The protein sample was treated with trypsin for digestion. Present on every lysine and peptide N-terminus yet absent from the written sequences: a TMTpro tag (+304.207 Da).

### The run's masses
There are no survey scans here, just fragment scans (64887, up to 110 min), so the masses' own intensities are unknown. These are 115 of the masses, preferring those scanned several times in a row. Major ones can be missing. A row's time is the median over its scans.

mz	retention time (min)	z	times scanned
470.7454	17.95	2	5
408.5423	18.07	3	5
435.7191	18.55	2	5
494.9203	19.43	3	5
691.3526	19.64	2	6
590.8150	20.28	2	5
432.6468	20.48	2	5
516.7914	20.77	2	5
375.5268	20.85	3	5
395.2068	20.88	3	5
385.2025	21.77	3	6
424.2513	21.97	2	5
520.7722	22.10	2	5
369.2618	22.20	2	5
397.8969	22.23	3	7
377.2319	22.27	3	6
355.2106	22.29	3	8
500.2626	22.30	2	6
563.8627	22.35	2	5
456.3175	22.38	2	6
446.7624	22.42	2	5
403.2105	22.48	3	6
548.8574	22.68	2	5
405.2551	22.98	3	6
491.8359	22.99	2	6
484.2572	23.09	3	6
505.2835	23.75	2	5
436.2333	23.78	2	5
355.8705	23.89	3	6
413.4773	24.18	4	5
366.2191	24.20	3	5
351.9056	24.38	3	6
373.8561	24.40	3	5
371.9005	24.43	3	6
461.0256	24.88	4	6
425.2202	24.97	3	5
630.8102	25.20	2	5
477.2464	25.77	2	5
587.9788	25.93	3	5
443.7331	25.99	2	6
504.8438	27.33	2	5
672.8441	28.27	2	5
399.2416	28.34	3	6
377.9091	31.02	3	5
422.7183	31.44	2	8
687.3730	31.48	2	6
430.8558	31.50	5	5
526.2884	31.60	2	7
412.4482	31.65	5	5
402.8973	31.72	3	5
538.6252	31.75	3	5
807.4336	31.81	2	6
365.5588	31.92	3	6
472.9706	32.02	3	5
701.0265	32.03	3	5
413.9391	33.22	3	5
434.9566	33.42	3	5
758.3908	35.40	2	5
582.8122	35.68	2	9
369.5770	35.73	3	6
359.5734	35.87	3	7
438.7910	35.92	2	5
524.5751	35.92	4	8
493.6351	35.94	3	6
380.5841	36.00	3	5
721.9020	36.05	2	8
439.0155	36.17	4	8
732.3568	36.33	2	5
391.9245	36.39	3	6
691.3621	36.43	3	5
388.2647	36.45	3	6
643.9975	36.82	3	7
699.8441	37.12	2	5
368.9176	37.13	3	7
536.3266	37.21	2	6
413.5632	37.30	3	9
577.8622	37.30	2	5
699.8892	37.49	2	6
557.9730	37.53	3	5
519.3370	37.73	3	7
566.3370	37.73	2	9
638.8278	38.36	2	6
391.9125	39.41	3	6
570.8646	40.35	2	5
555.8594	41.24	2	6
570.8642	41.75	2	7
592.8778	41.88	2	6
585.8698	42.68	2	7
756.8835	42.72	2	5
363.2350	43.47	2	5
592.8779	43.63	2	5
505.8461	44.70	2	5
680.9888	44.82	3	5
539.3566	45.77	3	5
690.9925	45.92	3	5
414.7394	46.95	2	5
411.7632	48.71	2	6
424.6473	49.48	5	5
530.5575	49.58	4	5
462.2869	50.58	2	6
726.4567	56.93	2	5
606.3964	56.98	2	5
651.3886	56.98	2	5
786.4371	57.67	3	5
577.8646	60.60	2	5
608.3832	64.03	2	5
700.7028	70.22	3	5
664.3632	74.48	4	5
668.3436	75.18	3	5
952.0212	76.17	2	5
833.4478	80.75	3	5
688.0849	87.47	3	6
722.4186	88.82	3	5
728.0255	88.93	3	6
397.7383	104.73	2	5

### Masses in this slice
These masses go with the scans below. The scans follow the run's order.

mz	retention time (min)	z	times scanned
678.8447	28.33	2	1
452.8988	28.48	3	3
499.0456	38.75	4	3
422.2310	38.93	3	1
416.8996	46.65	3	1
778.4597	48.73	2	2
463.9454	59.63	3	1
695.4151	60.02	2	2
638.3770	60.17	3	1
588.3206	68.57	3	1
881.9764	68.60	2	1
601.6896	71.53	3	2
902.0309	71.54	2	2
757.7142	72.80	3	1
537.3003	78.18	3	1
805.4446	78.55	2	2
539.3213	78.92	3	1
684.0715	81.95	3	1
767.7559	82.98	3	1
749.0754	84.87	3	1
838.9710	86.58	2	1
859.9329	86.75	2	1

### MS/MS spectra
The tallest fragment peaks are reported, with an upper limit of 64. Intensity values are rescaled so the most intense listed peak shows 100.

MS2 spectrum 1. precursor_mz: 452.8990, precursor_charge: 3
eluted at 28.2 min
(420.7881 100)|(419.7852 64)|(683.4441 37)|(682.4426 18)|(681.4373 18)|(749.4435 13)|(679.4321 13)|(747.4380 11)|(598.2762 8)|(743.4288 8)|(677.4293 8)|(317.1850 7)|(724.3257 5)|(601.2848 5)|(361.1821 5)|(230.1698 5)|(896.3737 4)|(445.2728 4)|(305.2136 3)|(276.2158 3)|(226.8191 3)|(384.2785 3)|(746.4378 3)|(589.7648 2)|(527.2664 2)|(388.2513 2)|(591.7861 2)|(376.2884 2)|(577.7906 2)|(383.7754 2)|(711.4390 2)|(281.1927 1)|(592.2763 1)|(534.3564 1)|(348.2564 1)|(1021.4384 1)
Proposed peptide: RGDSFEGER
How sure: 90%
Peak annotations:
317.1850 → b3 2+
724.3257 → y6
361.1821 → y3
896.3737 → y8
305.2136 → cleaved tag
527.2664 → b7 2+
591.7861 → b8 2+

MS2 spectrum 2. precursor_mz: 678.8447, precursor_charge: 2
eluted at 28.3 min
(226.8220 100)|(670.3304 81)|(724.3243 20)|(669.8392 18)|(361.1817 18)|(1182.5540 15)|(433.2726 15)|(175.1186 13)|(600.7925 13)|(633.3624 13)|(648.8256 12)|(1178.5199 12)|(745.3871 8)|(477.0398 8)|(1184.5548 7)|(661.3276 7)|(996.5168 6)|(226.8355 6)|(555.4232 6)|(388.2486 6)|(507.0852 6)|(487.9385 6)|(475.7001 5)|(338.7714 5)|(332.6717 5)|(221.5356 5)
Proposed peptide: RGDSFEGER
How sure: 90%
Peak annotations:
670.3304 → p-NH3 2+
724.3243 → y6
669.8392 → p-H2O 2+
361.1817 → y3
175.1186 → y1
633.3624 → b3

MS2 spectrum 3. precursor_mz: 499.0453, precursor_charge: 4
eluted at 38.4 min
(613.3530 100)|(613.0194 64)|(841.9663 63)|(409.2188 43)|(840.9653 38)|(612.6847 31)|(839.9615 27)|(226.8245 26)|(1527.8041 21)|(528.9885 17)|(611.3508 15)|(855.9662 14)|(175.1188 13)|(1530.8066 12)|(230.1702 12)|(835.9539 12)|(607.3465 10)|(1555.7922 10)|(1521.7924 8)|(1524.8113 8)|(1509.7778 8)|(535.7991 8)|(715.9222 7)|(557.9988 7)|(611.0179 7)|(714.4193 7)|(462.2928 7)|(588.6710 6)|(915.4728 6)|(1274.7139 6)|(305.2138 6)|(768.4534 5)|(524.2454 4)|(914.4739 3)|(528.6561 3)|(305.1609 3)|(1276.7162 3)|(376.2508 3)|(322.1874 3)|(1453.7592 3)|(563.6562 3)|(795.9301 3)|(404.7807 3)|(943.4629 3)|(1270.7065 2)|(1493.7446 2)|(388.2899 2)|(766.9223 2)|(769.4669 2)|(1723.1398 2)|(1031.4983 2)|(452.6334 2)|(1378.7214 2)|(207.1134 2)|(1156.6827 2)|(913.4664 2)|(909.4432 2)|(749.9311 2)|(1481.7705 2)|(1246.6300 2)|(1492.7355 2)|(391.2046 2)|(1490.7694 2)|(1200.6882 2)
Proposed peptide: AKDKNDSFR
How sure: 99%
Peak annotations:
409.2188 → y3
528.9885 → b6 3+
175.1188 → y1
535.7991 → y6 2+
557.9988 → b7 3+
462.2928 → b3 2+
305.2138 → cleaved tag
524.2454 → y4
305.1609 → y2-NH3
376.2508 → b1
322.1874 → y2
404.7807 → b2 2+
452.6334 → b4 3+
391.2046 → y3-H2O

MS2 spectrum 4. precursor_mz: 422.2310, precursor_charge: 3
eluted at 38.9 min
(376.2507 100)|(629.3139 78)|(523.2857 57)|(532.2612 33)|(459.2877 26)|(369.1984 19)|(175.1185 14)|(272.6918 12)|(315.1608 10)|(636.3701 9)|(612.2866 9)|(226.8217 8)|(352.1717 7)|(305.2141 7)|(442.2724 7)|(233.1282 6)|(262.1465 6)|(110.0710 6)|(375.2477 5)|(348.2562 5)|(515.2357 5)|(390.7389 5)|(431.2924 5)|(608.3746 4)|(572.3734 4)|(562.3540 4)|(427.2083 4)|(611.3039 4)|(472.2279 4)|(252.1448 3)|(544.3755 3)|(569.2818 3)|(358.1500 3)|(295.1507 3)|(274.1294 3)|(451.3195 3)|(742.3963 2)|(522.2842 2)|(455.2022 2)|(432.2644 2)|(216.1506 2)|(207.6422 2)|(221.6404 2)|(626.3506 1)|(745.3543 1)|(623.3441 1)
Proposed peptide: AM[Oxidation]IPYGHR
How sure: 99%
Peak annotations:
376.2507 → b1
629.3139 → y5
523.2857 → b2
532.2612 → y4
459.2877 → b2-CH4SO
369.1984 → y3
175.1185 → y1
315.1608 → y5 2+
636.3701 → b3
612.2866 → y5-NH3
352.1717 → y3-NH3
305.2141 → cleaved tag
110.0710 → imm(H)
348.2562 → a1
515.2357 → y4-NH3
608.3746 → a3
572.3734 → b3-CH4SO
358.1500 → int. YGH
295.1507 → y2-NH3
742.3963 → y6
455.2022 → int. PYGH

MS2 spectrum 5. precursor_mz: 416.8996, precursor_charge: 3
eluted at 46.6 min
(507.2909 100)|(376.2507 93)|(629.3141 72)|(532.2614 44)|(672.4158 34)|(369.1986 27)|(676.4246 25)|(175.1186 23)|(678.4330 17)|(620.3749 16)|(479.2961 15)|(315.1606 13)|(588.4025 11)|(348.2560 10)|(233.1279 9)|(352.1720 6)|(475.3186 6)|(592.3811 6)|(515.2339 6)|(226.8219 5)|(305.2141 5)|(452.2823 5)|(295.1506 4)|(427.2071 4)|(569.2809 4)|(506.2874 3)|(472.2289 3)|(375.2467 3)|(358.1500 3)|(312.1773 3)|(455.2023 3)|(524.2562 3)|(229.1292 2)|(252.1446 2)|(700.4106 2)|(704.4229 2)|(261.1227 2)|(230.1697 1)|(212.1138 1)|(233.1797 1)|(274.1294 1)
Against scan 4, this peptide measures about 15.99 Da lighter. Shared peaks include that scan's b1, y1, y3, y4, y5 and y5 2+. Shifted by that mass: that scan's b2 to 507.2909, b3 to 620.3749.
Proposed peptide: AMIPYGHR
How sure: 99%
Peak annotations:
507.2909 → b2
376.2507 → b1
629.3141 → y5
532.2614 → y4
369.1986 → y3
175.1186 → y1
620.3749 → b3
479.2961 → a2
315.1606 → y5 2+
348.2560 → a1
233.1279 → int. PY-CO
352.1720 → y3-NH3
592.3811 → a3
515.2339 → y4-NH3
305.2141 → cleaved tag
295.1506 → y2-NH3
358.1500 → int. YGH
312.1773 → y2
455.2023 → int. PYGH
261.1227 → int. PY

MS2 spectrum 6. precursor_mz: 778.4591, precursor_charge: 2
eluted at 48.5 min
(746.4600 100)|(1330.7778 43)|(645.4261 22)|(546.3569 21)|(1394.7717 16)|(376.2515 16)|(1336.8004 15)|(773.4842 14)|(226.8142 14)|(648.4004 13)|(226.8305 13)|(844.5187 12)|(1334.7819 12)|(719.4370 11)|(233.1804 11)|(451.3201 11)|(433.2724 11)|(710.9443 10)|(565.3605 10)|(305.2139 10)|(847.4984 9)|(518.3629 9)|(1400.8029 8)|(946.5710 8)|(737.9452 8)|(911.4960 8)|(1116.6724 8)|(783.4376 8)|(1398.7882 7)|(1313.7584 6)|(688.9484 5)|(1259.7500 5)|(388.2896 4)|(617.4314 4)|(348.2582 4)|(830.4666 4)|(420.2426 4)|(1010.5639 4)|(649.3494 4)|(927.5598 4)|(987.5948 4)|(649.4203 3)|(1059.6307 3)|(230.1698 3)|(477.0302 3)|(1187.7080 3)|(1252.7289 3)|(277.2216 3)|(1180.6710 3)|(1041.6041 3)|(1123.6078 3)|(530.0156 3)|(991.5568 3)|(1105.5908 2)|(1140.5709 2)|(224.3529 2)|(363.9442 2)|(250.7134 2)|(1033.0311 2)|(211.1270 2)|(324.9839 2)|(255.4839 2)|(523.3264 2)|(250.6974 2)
Proposed peptide: AGLVQAM[Oxidation]NK
How sure: 99%
Peak annotations:
746.4600 → p-CH4SO 2+
645.4261 → b4
546.3569 → b3
376.2515 → b1
773.4842 → b5
648.4004 → y3-CH4SO
844.5187 → b6
719.4370 → y4-CH4SO
451.3201 → y1
433.2724 → b2
565.3605 → y2
305.2139 → cleaved tag
847.4984 → y5-CH4SO
518.3629 → a3
911.4960 → y5
1116.6724 → y8-CH4SO
783.4376 → y4
617.4314 → a4
348.2582 → a1
1010.5639 → y6
927.5598 → b7-CH4SO
1180.6710 → y8
1041.6041 → b8-CH4SO
991.5568 → b7
1105.5908 → b8

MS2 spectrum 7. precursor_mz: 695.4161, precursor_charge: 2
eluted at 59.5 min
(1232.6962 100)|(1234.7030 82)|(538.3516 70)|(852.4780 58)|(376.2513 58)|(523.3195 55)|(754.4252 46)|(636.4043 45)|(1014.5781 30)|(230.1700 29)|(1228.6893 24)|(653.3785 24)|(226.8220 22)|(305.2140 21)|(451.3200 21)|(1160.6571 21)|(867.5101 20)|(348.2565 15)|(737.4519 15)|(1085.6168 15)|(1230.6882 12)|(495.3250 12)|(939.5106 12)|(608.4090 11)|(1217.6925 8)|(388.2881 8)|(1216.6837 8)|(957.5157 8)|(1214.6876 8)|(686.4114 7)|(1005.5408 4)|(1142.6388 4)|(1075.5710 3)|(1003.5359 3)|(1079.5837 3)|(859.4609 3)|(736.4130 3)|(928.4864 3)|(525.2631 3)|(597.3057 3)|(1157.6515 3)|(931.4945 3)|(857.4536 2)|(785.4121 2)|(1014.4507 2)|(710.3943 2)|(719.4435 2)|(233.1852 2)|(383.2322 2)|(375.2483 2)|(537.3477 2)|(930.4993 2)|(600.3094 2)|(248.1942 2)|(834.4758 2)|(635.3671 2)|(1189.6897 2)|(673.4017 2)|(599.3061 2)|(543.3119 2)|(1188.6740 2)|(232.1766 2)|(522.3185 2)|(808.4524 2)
Proposed peptide: AFITDSK
How sure: 99%
Peak annotations:
538.3516 → y2
852.4780 → b5
376.2513 → b1
523.3195 → b2
754.4252 → y4
636.4043 → b3
1014.5781 → y6
653.3785 → y3
305.2140 → cleaved tag
451.3200 → y1
867.5101 → y5
348.2565 → a1
737.4519 → b4
495.3250 → a2
939.5106 → b6
608.4090 → a3
686.4114 → p-H2O 2+
736.4130 → y4-H2O
719.4435 → b4-H2O
635.3671 → y3-H2O

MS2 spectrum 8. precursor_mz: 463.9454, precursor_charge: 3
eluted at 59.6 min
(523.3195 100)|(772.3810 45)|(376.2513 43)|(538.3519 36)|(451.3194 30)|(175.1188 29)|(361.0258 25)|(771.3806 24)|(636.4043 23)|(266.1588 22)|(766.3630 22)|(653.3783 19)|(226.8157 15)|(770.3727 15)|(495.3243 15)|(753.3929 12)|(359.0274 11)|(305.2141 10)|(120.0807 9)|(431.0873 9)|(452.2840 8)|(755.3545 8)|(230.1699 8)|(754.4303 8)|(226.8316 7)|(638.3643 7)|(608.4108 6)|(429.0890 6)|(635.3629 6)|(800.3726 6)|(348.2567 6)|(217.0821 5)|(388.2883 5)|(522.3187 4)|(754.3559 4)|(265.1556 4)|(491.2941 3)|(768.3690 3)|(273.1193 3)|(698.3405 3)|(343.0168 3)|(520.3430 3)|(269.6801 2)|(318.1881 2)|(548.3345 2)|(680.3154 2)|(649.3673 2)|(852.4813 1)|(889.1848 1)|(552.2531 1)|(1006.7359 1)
The same neutral mass as scan 7, at another charge and at about the same time. Shared peaks include scan 7's b1, b2, b3, b5, y1, y2, y3 and y4.
Proposed peptide: AFITDSK
How sure: 99%
Peak annotations:
523.3195 → b2
376.2513 → b1
538.3519 → y2
451.3194 → y1
636.4043 → b3
653.3783 → y3
495.3243 → a2
305.2141 → cleaved tag
120.0807 → imm(F)
754.4303 → y4
608.4108 → a3
635.3629 → y3-H2O
348.2567 → a1
217.0821 → int. TD
520.3430 → y2-H2O
269.6801 → y2 2+
318.1881 → y3-H2O 2+
852.4813 → b5

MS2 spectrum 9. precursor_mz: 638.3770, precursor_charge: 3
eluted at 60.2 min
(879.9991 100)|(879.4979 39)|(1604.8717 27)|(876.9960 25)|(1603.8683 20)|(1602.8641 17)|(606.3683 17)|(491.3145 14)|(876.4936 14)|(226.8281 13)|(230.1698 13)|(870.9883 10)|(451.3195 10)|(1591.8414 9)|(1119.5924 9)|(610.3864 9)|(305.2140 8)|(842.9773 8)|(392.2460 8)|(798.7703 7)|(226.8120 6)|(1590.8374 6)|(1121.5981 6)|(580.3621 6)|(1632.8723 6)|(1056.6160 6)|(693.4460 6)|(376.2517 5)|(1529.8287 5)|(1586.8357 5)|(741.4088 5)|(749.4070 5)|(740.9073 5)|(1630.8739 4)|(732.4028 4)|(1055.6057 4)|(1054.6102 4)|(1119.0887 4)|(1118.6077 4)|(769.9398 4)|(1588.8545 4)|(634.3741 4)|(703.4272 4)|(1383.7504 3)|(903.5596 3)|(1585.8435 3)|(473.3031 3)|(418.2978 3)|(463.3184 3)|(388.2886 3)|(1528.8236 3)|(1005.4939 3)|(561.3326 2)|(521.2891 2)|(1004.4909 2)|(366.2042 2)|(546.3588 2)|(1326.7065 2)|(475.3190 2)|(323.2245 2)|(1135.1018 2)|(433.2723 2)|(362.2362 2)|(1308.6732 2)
Proposed peptide: AGQTSMIARLEK
How sure: 90%
Peak annotations:
451.3195 → y1
305.2140 → cleaved tag
580.3621 → y2
693.4460 → y3
376.2517 → b1
749.4070 → b5
903.5596 → y5-NH3
561.3326 → b3
433.2723 → b2

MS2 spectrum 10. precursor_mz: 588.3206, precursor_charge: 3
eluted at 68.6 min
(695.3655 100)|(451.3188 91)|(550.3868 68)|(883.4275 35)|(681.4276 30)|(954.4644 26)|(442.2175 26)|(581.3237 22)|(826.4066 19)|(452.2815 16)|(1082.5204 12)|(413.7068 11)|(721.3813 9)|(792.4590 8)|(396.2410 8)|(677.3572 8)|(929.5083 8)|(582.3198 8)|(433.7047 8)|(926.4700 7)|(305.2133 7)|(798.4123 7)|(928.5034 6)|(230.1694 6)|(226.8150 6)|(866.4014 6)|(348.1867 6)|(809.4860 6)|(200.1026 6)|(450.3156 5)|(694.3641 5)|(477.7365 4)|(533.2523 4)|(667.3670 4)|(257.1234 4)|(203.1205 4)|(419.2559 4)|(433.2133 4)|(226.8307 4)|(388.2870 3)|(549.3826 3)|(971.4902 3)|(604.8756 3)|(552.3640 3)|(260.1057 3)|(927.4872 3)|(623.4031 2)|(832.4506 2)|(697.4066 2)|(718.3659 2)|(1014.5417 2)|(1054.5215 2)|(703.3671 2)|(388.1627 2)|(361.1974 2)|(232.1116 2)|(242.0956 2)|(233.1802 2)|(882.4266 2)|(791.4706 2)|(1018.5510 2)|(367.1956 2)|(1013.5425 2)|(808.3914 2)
Proposed peptide: FENMGAQMVK
How sure: 99%
Peak annotations:
695.3655 → b3
451.3188 → y1
550.3868 → y2
883.4275 → b5
681.4276 → y3
954.4644 → b6
581.3237 → b2
826.4066 → b4
452.2815 → b1
1082.5204 → b7
792.4590 → y4-NH3
677.3572 → b3-H2O
582.3198 → p-H2O 3+
926.4700 → a6
305.2133 → cleaved tag
798.4123 → a4
866.4014 → b5-NH3
809.4860 → y4
200.1026 → int. AQ
667.3670 → a3
257.1234 → int. GAQ
260.1057 → int. QM
1054.5215 → a7
388.1627 → int. MGAQ
232.1116 → int. QM-CO
791.4706 → y4-H2O
808.3914 → b4-H2O

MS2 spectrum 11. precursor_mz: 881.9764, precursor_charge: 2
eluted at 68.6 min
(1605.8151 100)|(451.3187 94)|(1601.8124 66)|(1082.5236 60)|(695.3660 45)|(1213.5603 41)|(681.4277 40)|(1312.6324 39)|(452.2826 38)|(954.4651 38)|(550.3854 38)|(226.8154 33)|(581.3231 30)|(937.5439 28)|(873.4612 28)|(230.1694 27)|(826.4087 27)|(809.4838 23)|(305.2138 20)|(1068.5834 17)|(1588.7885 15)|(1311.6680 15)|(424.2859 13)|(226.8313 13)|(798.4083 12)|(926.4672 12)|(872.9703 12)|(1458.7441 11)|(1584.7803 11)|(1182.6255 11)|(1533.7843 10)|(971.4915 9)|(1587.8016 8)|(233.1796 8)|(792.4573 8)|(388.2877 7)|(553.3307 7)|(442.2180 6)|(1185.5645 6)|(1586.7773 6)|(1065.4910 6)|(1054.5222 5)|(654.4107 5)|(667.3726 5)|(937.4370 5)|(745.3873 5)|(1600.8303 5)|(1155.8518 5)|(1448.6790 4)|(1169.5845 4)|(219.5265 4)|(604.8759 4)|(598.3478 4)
The same neutral mass as scan 10, at another charge and at about the same time. The peaks in common include that scan's b3, b4, b6, b7, y1, y2, y3 and y4.
Proposed peptide: FENMGAQMVK
How sure: 99%
Peak annotations:
451.3187 → y1
1082.5236 → b7
695.3660 → b3
1213.5603 → b8
681.4277 → y3
1312.6324 → b9
452.2826 → b1
954.4651 → b6
550.3854 → y2
581.3231 → b2
937.5439 → y6
873.4612 → p-NH3 2+
826.4087 → b4
809.4838 → y4
305.2138 → cleaved tag
1068.5834 → y7
1311.6680 → y9
424.2859 → a1
798.4083 → a4
926.4672 → a6
872.9703 → p-H2O 2+
1182.6255 → y8
792.4573 → y4-NH3
553.3307 → a2
1185.5645 → a8
1065.4910 → b7-NH3
1054.5222 → a7
667.3726 → a3
937.4370 → b6-NH3

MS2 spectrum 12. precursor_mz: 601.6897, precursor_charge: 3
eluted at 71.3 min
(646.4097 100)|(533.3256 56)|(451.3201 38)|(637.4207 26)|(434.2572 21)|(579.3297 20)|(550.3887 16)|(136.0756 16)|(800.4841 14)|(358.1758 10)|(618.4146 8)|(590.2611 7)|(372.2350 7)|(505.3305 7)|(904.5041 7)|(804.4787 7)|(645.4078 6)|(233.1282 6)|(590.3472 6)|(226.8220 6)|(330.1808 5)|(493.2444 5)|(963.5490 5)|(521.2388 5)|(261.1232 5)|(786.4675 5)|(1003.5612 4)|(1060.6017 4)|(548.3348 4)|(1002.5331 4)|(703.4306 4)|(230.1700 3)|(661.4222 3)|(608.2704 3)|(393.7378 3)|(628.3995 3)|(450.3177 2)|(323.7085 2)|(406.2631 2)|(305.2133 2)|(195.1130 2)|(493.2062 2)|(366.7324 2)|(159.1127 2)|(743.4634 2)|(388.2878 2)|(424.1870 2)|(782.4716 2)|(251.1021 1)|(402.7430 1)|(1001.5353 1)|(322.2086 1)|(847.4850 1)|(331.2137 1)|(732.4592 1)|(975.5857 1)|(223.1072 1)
Proposed peptide: EVIPPYYSVK
How sure: 99%
Peak annotations:
646.4097 → b3
533.3256 → b2
451.3201 → y1
637.4207 → y3
434.2572 → b1
579.3297 → y7 2+
550.3887 → y2
136.0756 → imm(Y)
800.4841 → y4
358.1758 → int. PPY
618.4146 → a3
505.3305 → a2
233.1282 → int. PY-CO
963.5490 → y5
521.2388 → int. PPYY
261.1232 → int. PY
1060.6017 → y6
608.2704 → int. PPYYS
628.3995 → b3-H2O
406.2631 → a1
305.2133 → cleaved tag
195.1130 → int. PP
743.4634 → b4
424.1870 → int. PYY
782.4716 → y4-H2O
251.1021 → int. YS
223.1072 → int. YS-CO

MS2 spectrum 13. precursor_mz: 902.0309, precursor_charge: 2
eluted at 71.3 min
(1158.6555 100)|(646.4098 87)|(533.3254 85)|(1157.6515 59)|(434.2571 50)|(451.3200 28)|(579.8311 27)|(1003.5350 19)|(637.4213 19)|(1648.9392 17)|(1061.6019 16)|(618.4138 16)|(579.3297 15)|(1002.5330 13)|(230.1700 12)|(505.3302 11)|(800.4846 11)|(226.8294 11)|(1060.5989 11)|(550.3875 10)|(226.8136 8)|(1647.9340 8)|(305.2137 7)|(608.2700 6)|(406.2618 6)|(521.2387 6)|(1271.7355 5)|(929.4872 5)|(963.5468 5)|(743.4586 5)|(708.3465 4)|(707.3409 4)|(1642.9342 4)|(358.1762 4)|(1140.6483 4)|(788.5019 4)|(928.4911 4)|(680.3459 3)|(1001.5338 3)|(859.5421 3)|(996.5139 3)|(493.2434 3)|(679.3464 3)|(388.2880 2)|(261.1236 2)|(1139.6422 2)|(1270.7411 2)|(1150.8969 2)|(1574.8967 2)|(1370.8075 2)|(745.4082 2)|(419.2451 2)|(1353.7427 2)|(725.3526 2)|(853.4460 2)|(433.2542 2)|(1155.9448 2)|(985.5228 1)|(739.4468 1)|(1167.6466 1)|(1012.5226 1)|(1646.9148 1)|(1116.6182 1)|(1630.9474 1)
Same neutral mass as scan 12, in a different charge state and at about the same time. Shared peaks include that scan's b4, y1, y2, y3, y4, y5, y6 and y7 2+.
Proposed peptide: EVIPPYYSVK
How sure: 99%
Peak annotations:
646.4098 → b3
533.3254 → b2
1157.6515 → y7
434.2571 → b1
451.3200 → y1
637.4213 → y3
618.4138 → a3
579.3297 → y7 2+
505.3302 → a2
800.4846 → y4
1060.5989 → y6
550.3875 → y2
305.2137 → cleaved tag
608.2700 → int. PPYYS
406.2618 → a1
521.2387 → int. PPYY
963.5468 → y5
743.4586 → b4
707.3409 → int. PPYYSV
358.1762 → int. PPY
261.1236 → int. PY
1139.6422 → y7-H2O
1270.7411 → y8

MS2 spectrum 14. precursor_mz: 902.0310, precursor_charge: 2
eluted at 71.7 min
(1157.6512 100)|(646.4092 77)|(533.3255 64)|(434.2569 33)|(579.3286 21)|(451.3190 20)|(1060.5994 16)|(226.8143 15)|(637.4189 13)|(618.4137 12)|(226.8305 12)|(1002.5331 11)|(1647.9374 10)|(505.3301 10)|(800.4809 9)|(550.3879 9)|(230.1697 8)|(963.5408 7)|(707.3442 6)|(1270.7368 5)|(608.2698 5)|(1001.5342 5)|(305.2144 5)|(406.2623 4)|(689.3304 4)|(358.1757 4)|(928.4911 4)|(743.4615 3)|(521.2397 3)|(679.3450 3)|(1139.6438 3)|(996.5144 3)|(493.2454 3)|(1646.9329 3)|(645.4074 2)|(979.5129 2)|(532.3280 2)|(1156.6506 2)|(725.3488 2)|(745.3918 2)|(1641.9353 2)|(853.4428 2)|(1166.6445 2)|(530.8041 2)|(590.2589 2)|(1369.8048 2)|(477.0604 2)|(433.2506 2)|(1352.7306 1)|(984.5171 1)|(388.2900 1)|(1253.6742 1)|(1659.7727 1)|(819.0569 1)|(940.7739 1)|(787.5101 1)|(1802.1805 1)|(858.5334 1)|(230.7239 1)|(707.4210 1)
The same neutral mass as scan 12, in a different charge state and at about the same time. Recurring here: that scan's b4, y1, y2, y3, y4, y5, y6 and y7 2+.
Proposed peptide: EVIPPYYSVK
How sure: 99%
Peak annotations:
1157.6512 → y7
646.4092 → b3
533.3255 → b2
434.2569 → b1
579.3286 → y7 2+
451.3190 → y1
1060.5994 → y6
637.4189 → y3
618.4137 → a3
505.3301 → a2
800.4809 → y4
550.3879 → y2
963.5408 → y5
707.3442 → int. PPYYSV
1270.7368 → y8
608.2698 → int. PPYYS
305.2144 → cleaved tag
406.2623 → a1
358.1757 → int. PPY
743.4615 → b4
521.2397 → int. PPYY
1139.6438 → y7-H2O
1166.6445 → b7
530.8041 → y6 2+
1369.8048 → y9
1352.7306 → b9
1253.6742 → b8

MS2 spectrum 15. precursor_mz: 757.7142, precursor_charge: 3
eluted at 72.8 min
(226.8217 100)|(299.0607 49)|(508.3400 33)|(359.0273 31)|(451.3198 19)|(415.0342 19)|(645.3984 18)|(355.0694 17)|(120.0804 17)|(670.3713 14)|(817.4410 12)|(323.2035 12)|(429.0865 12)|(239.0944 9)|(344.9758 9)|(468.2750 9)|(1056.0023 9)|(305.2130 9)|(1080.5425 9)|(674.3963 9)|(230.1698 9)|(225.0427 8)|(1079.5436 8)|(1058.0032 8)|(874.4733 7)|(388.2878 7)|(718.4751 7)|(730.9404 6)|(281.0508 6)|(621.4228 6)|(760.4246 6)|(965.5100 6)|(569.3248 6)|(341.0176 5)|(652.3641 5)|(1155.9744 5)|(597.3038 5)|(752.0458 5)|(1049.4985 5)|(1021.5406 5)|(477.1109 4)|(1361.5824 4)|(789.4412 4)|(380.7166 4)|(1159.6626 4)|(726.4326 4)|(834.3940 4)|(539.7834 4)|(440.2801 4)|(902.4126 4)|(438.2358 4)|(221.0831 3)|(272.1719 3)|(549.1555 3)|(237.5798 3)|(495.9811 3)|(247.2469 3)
Proposed peptide: YTTFFDNGFNDHGK
How sure: 99%
Peak annotations:
508.3400 → y2
451.3198 → y1
645.3984 → y3
120.0804 → imm(F)
670.3713 → b3
817.4410 → b4
323.2035 → y3 2+
468.2750 → b1
305.2130 → cleaved tag
1080.5425 → b6 isotope
1079.5436 → b6
874.4733 → y5
760.4246 → y4
569.3248 → b2
652.3641 → b3-H2O
752.0458 → p-NH3 3+
1021.5406 → y6
789.4412 → a4
380.7166 → y4 2+
539.7834 → y7 2+
440.2801 → a1

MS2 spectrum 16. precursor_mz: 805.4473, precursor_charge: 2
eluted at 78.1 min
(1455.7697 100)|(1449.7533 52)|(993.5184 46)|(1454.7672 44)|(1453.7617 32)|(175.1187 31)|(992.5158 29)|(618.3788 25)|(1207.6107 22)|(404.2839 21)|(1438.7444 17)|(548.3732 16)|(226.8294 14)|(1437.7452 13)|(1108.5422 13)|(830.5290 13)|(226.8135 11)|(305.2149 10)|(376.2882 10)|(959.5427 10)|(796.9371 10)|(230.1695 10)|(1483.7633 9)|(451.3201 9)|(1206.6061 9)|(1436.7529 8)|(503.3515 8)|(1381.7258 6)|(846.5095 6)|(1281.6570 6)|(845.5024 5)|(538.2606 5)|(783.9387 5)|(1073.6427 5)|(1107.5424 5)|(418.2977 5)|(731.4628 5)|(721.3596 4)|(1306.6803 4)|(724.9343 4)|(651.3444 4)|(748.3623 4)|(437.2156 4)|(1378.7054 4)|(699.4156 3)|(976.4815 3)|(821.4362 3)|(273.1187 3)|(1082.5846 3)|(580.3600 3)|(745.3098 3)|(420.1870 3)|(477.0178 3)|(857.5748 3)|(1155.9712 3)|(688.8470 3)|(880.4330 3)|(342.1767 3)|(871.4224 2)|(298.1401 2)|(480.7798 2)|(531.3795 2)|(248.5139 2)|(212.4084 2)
Proposed peptide: VVDLNNLTFDR
How sure: 99%
Peak annotations:
175.1187 → y1
992.5158 → y8
618.3788 → b3
404.2839 → b1
305.2149 → cleaved tag
376.2882 → a1
959.5427 → b6
796.9371 → p-NH3 2+
1206.6061 → y10
503.3515 → b2
845.5024 → b5
538.2606 → y4
1107.5424 → y9
731.4628 → b4
651.3444 → y5
748.3623 → y6-NH3
437.2156 → y3
273.1187 → y2-NH3
420.1870 → y3-NH3
342.1767 → int. LNN

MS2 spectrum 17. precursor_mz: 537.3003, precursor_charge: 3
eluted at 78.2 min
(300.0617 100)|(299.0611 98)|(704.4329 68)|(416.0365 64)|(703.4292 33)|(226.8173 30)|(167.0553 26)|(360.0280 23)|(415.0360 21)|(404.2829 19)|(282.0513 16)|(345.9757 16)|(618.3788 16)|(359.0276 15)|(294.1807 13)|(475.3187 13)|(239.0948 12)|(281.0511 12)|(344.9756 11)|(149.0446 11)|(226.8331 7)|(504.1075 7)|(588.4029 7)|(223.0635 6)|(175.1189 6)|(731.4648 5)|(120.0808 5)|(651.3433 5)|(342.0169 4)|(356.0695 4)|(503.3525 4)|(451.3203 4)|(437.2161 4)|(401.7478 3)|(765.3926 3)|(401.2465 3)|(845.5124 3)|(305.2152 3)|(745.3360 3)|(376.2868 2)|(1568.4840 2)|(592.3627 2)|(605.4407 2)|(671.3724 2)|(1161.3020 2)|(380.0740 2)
Same neutral mass as scan 16, at another charge and at about the same time. The peaks in common include that scan's b1, b2, b3, b4, b5, y1, y3 and y5.
Proposed peptide: VVDLNNLTFDR
How sure: 90%
Peak annotations:
404.2829 → b1
618.3788 → b3
175.1189 → y1
731.4648 → b4
120.0808 → imm(F)
651.3433 → y5
503.3525 → b2
437.2161 → y3
765.3926 → y6
845.5124 → b5
305.2152 → cleaved tag
376.2868 → a1

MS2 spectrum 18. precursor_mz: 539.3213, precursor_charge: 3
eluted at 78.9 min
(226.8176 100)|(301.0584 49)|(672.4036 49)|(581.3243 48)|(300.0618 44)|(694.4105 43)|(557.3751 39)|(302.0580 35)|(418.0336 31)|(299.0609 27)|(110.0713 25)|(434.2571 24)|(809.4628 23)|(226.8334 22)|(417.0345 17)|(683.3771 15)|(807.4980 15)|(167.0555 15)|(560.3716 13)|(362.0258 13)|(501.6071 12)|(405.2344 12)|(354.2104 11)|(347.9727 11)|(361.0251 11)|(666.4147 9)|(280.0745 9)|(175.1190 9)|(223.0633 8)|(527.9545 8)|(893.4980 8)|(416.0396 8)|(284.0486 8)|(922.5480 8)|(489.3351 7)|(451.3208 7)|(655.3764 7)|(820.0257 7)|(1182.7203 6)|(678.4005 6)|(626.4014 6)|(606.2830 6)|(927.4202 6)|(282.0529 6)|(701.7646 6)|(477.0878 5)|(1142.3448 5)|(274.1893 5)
Proposed peptide: EFLIHN[Deamidated]GLLVR
How sure: 99%
Peak annotations:
672.4036 → y6
581.3243 → b2
694.4105 → b3
557.3751 → y5
110.0713 → imm(H)
434.2571 → b1
809.4628 → y7
807.4980 → b4
405.2344 → y7 2+
666.4147 → a3
175.1190 → y1
922.5480 → y8
655.3764 → y6-NH3
274.1893 → y2

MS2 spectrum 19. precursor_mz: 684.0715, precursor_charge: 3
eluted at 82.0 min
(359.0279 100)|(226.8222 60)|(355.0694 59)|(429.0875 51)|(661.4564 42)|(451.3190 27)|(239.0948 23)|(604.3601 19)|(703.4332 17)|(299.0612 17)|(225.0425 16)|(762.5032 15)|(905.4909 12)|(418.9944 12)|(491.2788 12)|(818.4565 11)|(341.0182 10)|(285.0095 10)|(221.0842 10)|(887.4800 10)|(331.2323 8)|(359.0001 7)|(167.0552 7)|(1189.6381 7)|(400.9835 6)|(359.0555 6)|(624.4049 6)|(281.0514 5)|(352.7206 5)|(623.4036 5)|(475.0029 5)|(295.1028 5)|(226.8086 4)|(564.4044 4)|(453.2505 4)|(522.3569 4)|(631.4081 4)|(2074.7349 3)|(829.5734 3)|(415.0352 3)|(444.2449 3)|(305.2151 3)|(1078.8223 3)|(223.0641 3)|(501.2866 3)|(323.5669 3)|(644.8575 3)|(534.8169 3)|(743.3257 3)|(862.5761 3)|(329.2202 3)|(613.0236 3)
Proposed peptide: ADLVDSLGNVTPIK
How sure: 99%
Peak annotations:
661.4564 → y3
451.3190 → y1
604.3601 → b3
703.4332 → b4
762.5032 → y4
905.4909 → b6
491.2788 → b2
818.4565 → b5
887.4800 → b6-H2O
331.2323 → y3 2+
1189.6381 → b9
564.4044 → y2
305.2151 → cleaved tag

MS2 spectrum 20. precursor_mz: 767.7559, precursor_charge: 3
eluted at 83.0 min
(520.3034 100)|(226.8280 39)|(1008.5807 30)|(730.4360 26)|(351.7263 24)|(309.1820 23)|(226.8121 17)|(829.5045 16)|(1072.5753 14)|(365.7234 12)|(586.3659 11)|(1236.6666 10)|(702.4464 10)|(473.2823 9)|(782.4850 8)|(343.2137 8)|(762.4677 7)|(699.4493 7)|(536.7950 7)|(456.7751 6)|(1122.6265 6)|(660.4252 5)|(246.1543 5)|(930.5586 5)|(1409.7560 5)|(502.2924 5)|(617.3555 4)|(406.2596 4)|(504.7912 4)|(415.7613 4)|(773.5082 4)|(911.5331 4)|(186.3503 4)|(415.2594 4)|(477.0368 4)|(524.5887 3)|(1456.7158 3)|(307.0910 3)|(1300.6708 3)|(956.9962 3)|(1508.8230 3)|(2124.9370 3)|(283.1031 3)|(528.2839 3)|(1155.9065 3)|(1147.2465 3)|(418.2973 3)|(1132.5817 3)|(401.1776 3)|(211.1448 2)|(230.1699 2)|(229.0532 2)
Proposed peptide: TNPIVTANNPEM[Oxidation]LLNLAR
How sure: 99%
Peak annotations:
520.3034 → b2
1008.5807 → y9-CH4SO
730.4360 → b4
829.5045 → b5
1072.5753 → y9
586.3659 → y5
1236.6666 → y11-CH4SO
702.4464 → a4
473.2823 → y4
782.4850 → y7-CH4SO
699.4493 → y6
536.7950 → y9 2+
1122.6265 → y10-CH4SO
246.1543 → y2
930.5586 → b6
502.2924 → b2-H2O
617.3555 → b3
406.2596 → b1
504.7912 → y9-CH4SO 2+
911.5331 → y8-CH4SO
1300.6708 → y11
528.2839 → y9-NH3 2+
401.1776 → int. TANN
211.1448 → int. PI

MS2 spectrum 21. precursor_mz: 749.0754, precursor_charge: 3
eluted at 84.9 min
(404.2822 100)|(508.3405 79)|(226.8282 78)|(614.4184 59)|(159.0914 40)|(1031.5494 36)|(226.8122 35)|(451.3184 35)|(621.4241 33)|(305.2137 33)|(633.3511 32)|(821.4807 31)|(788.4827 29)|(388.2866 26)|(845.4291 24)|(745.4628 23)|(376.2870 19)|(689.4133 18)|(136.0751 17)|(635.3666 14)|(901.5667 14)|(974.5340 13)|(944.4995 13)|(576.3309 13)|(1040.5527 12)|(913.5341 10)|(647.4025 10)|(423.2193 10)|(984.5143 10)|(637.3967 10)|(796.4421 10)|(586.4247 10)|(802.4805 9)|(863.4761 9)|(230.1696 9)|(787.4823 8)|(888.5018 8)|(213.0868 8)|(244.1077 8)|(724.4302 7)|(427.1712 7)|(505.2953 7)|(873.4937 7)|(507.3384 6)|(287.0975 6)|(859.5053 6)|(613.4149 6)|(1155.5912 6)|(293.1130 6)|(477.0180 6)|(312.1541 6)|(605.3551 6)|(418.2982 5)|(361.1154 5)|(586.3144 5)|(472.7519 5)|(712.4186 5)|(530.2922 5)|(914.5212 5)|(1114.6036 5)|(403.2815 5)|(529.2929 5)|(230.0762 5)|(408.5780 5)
Proposed peptide: AEQPDVIGYFPSWK
How sure: 99%
Peak annotations:
159.0914 → imm(W)
451.3184 → y1
305.2137 → cleaved tag
633.3511 → b3
821.4807 → y4
845.4291 → b5
136.0751 → imm(Y)
944.4995 → b6
1040.5527 → b7-NH3
637.3967 → y2
724.4302 → y3
505.2953 → b2
312.1541 → int. PDV
605.3551 → a3
1114.6036 → b8

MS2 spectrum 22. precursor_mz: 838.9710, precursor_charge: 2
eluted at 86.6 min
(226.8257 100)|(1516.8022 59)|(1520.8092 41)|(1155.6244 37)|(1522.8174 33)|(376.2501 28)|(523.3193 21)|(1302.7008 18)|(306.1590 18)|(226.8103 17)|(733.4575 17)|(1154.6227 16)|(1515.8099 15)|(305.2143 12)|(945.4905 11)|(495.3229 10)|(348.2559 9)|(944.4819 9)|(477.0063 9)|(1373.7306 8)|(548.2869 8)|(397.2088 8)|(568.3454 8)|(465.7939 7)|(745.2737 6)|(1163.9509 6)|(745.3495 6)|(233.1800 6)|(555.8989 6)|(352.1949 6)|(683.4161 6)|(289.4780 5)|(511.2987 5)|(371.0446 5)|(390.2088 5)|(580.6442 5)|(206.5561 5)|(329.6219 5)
Proposed peptide: AFPLPVAEIEMR
How sure: 90%
Peak annotations:
376.2501 → b1
523.3193 → b2
306.1590 → y2
733.4575 → b4
1154.6227 → y10
305.2143 → cleaved tag
495.3229 → a2
348.2559 → a1
944.4819 → y8
548.2869 → y4
397.2088 → int. PVAE

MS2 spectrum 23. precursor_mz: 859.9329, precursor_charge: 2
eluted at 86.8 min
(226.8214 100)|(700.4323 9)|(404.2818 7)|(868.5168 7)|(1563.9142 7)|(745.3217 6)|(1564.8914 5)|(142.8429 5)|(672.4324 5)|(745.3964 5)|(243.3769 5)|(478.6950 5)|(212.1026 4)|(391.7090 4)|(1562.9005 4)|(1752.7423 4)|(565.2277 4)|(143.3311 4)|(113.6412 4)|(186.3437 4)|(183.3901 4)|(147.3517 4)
Proposed peptide: no reliable match

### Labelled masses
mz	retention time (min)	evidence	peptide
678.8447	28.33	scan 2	RGDSFEGER
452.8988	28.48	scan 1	RGDSFEGER
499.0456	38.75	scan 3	AKDKNDSFR
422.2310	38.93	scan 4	AM[Oxidation]IPYGHR
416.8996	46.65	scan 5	AMIPYGHR
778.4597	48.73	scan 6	AGLVQAM[Oxidation]NK
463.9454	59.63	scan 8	AFITDSK
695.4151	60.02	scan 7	AFITDSK
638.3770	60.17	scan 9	AGQTSMIARLEK
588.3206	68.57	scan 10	FENMGAQMVK
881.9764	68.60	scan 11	FENMGAQMVK
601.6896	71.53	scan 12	EVIPPYYSVK
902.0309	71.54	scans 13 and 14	EVIPPYYSVK
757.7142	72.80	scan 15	YTTFFDNGFNDHGK
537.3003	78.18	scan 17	VVDLNNLTFDR
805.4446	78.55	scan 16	VVDLNNLTFDR
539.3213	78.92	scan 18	EFLIHN[Deamidated]GLLVR
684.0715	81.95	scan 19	ADLVDSLGNVTPIK
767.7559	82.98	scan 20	TNPIVTANNPEM[Oxidation]LLNLAR
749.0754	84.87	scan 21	AEQPDVIGYFPSWK
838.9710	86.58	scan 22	AFPLPVAEIEMR
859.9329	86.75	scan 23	no label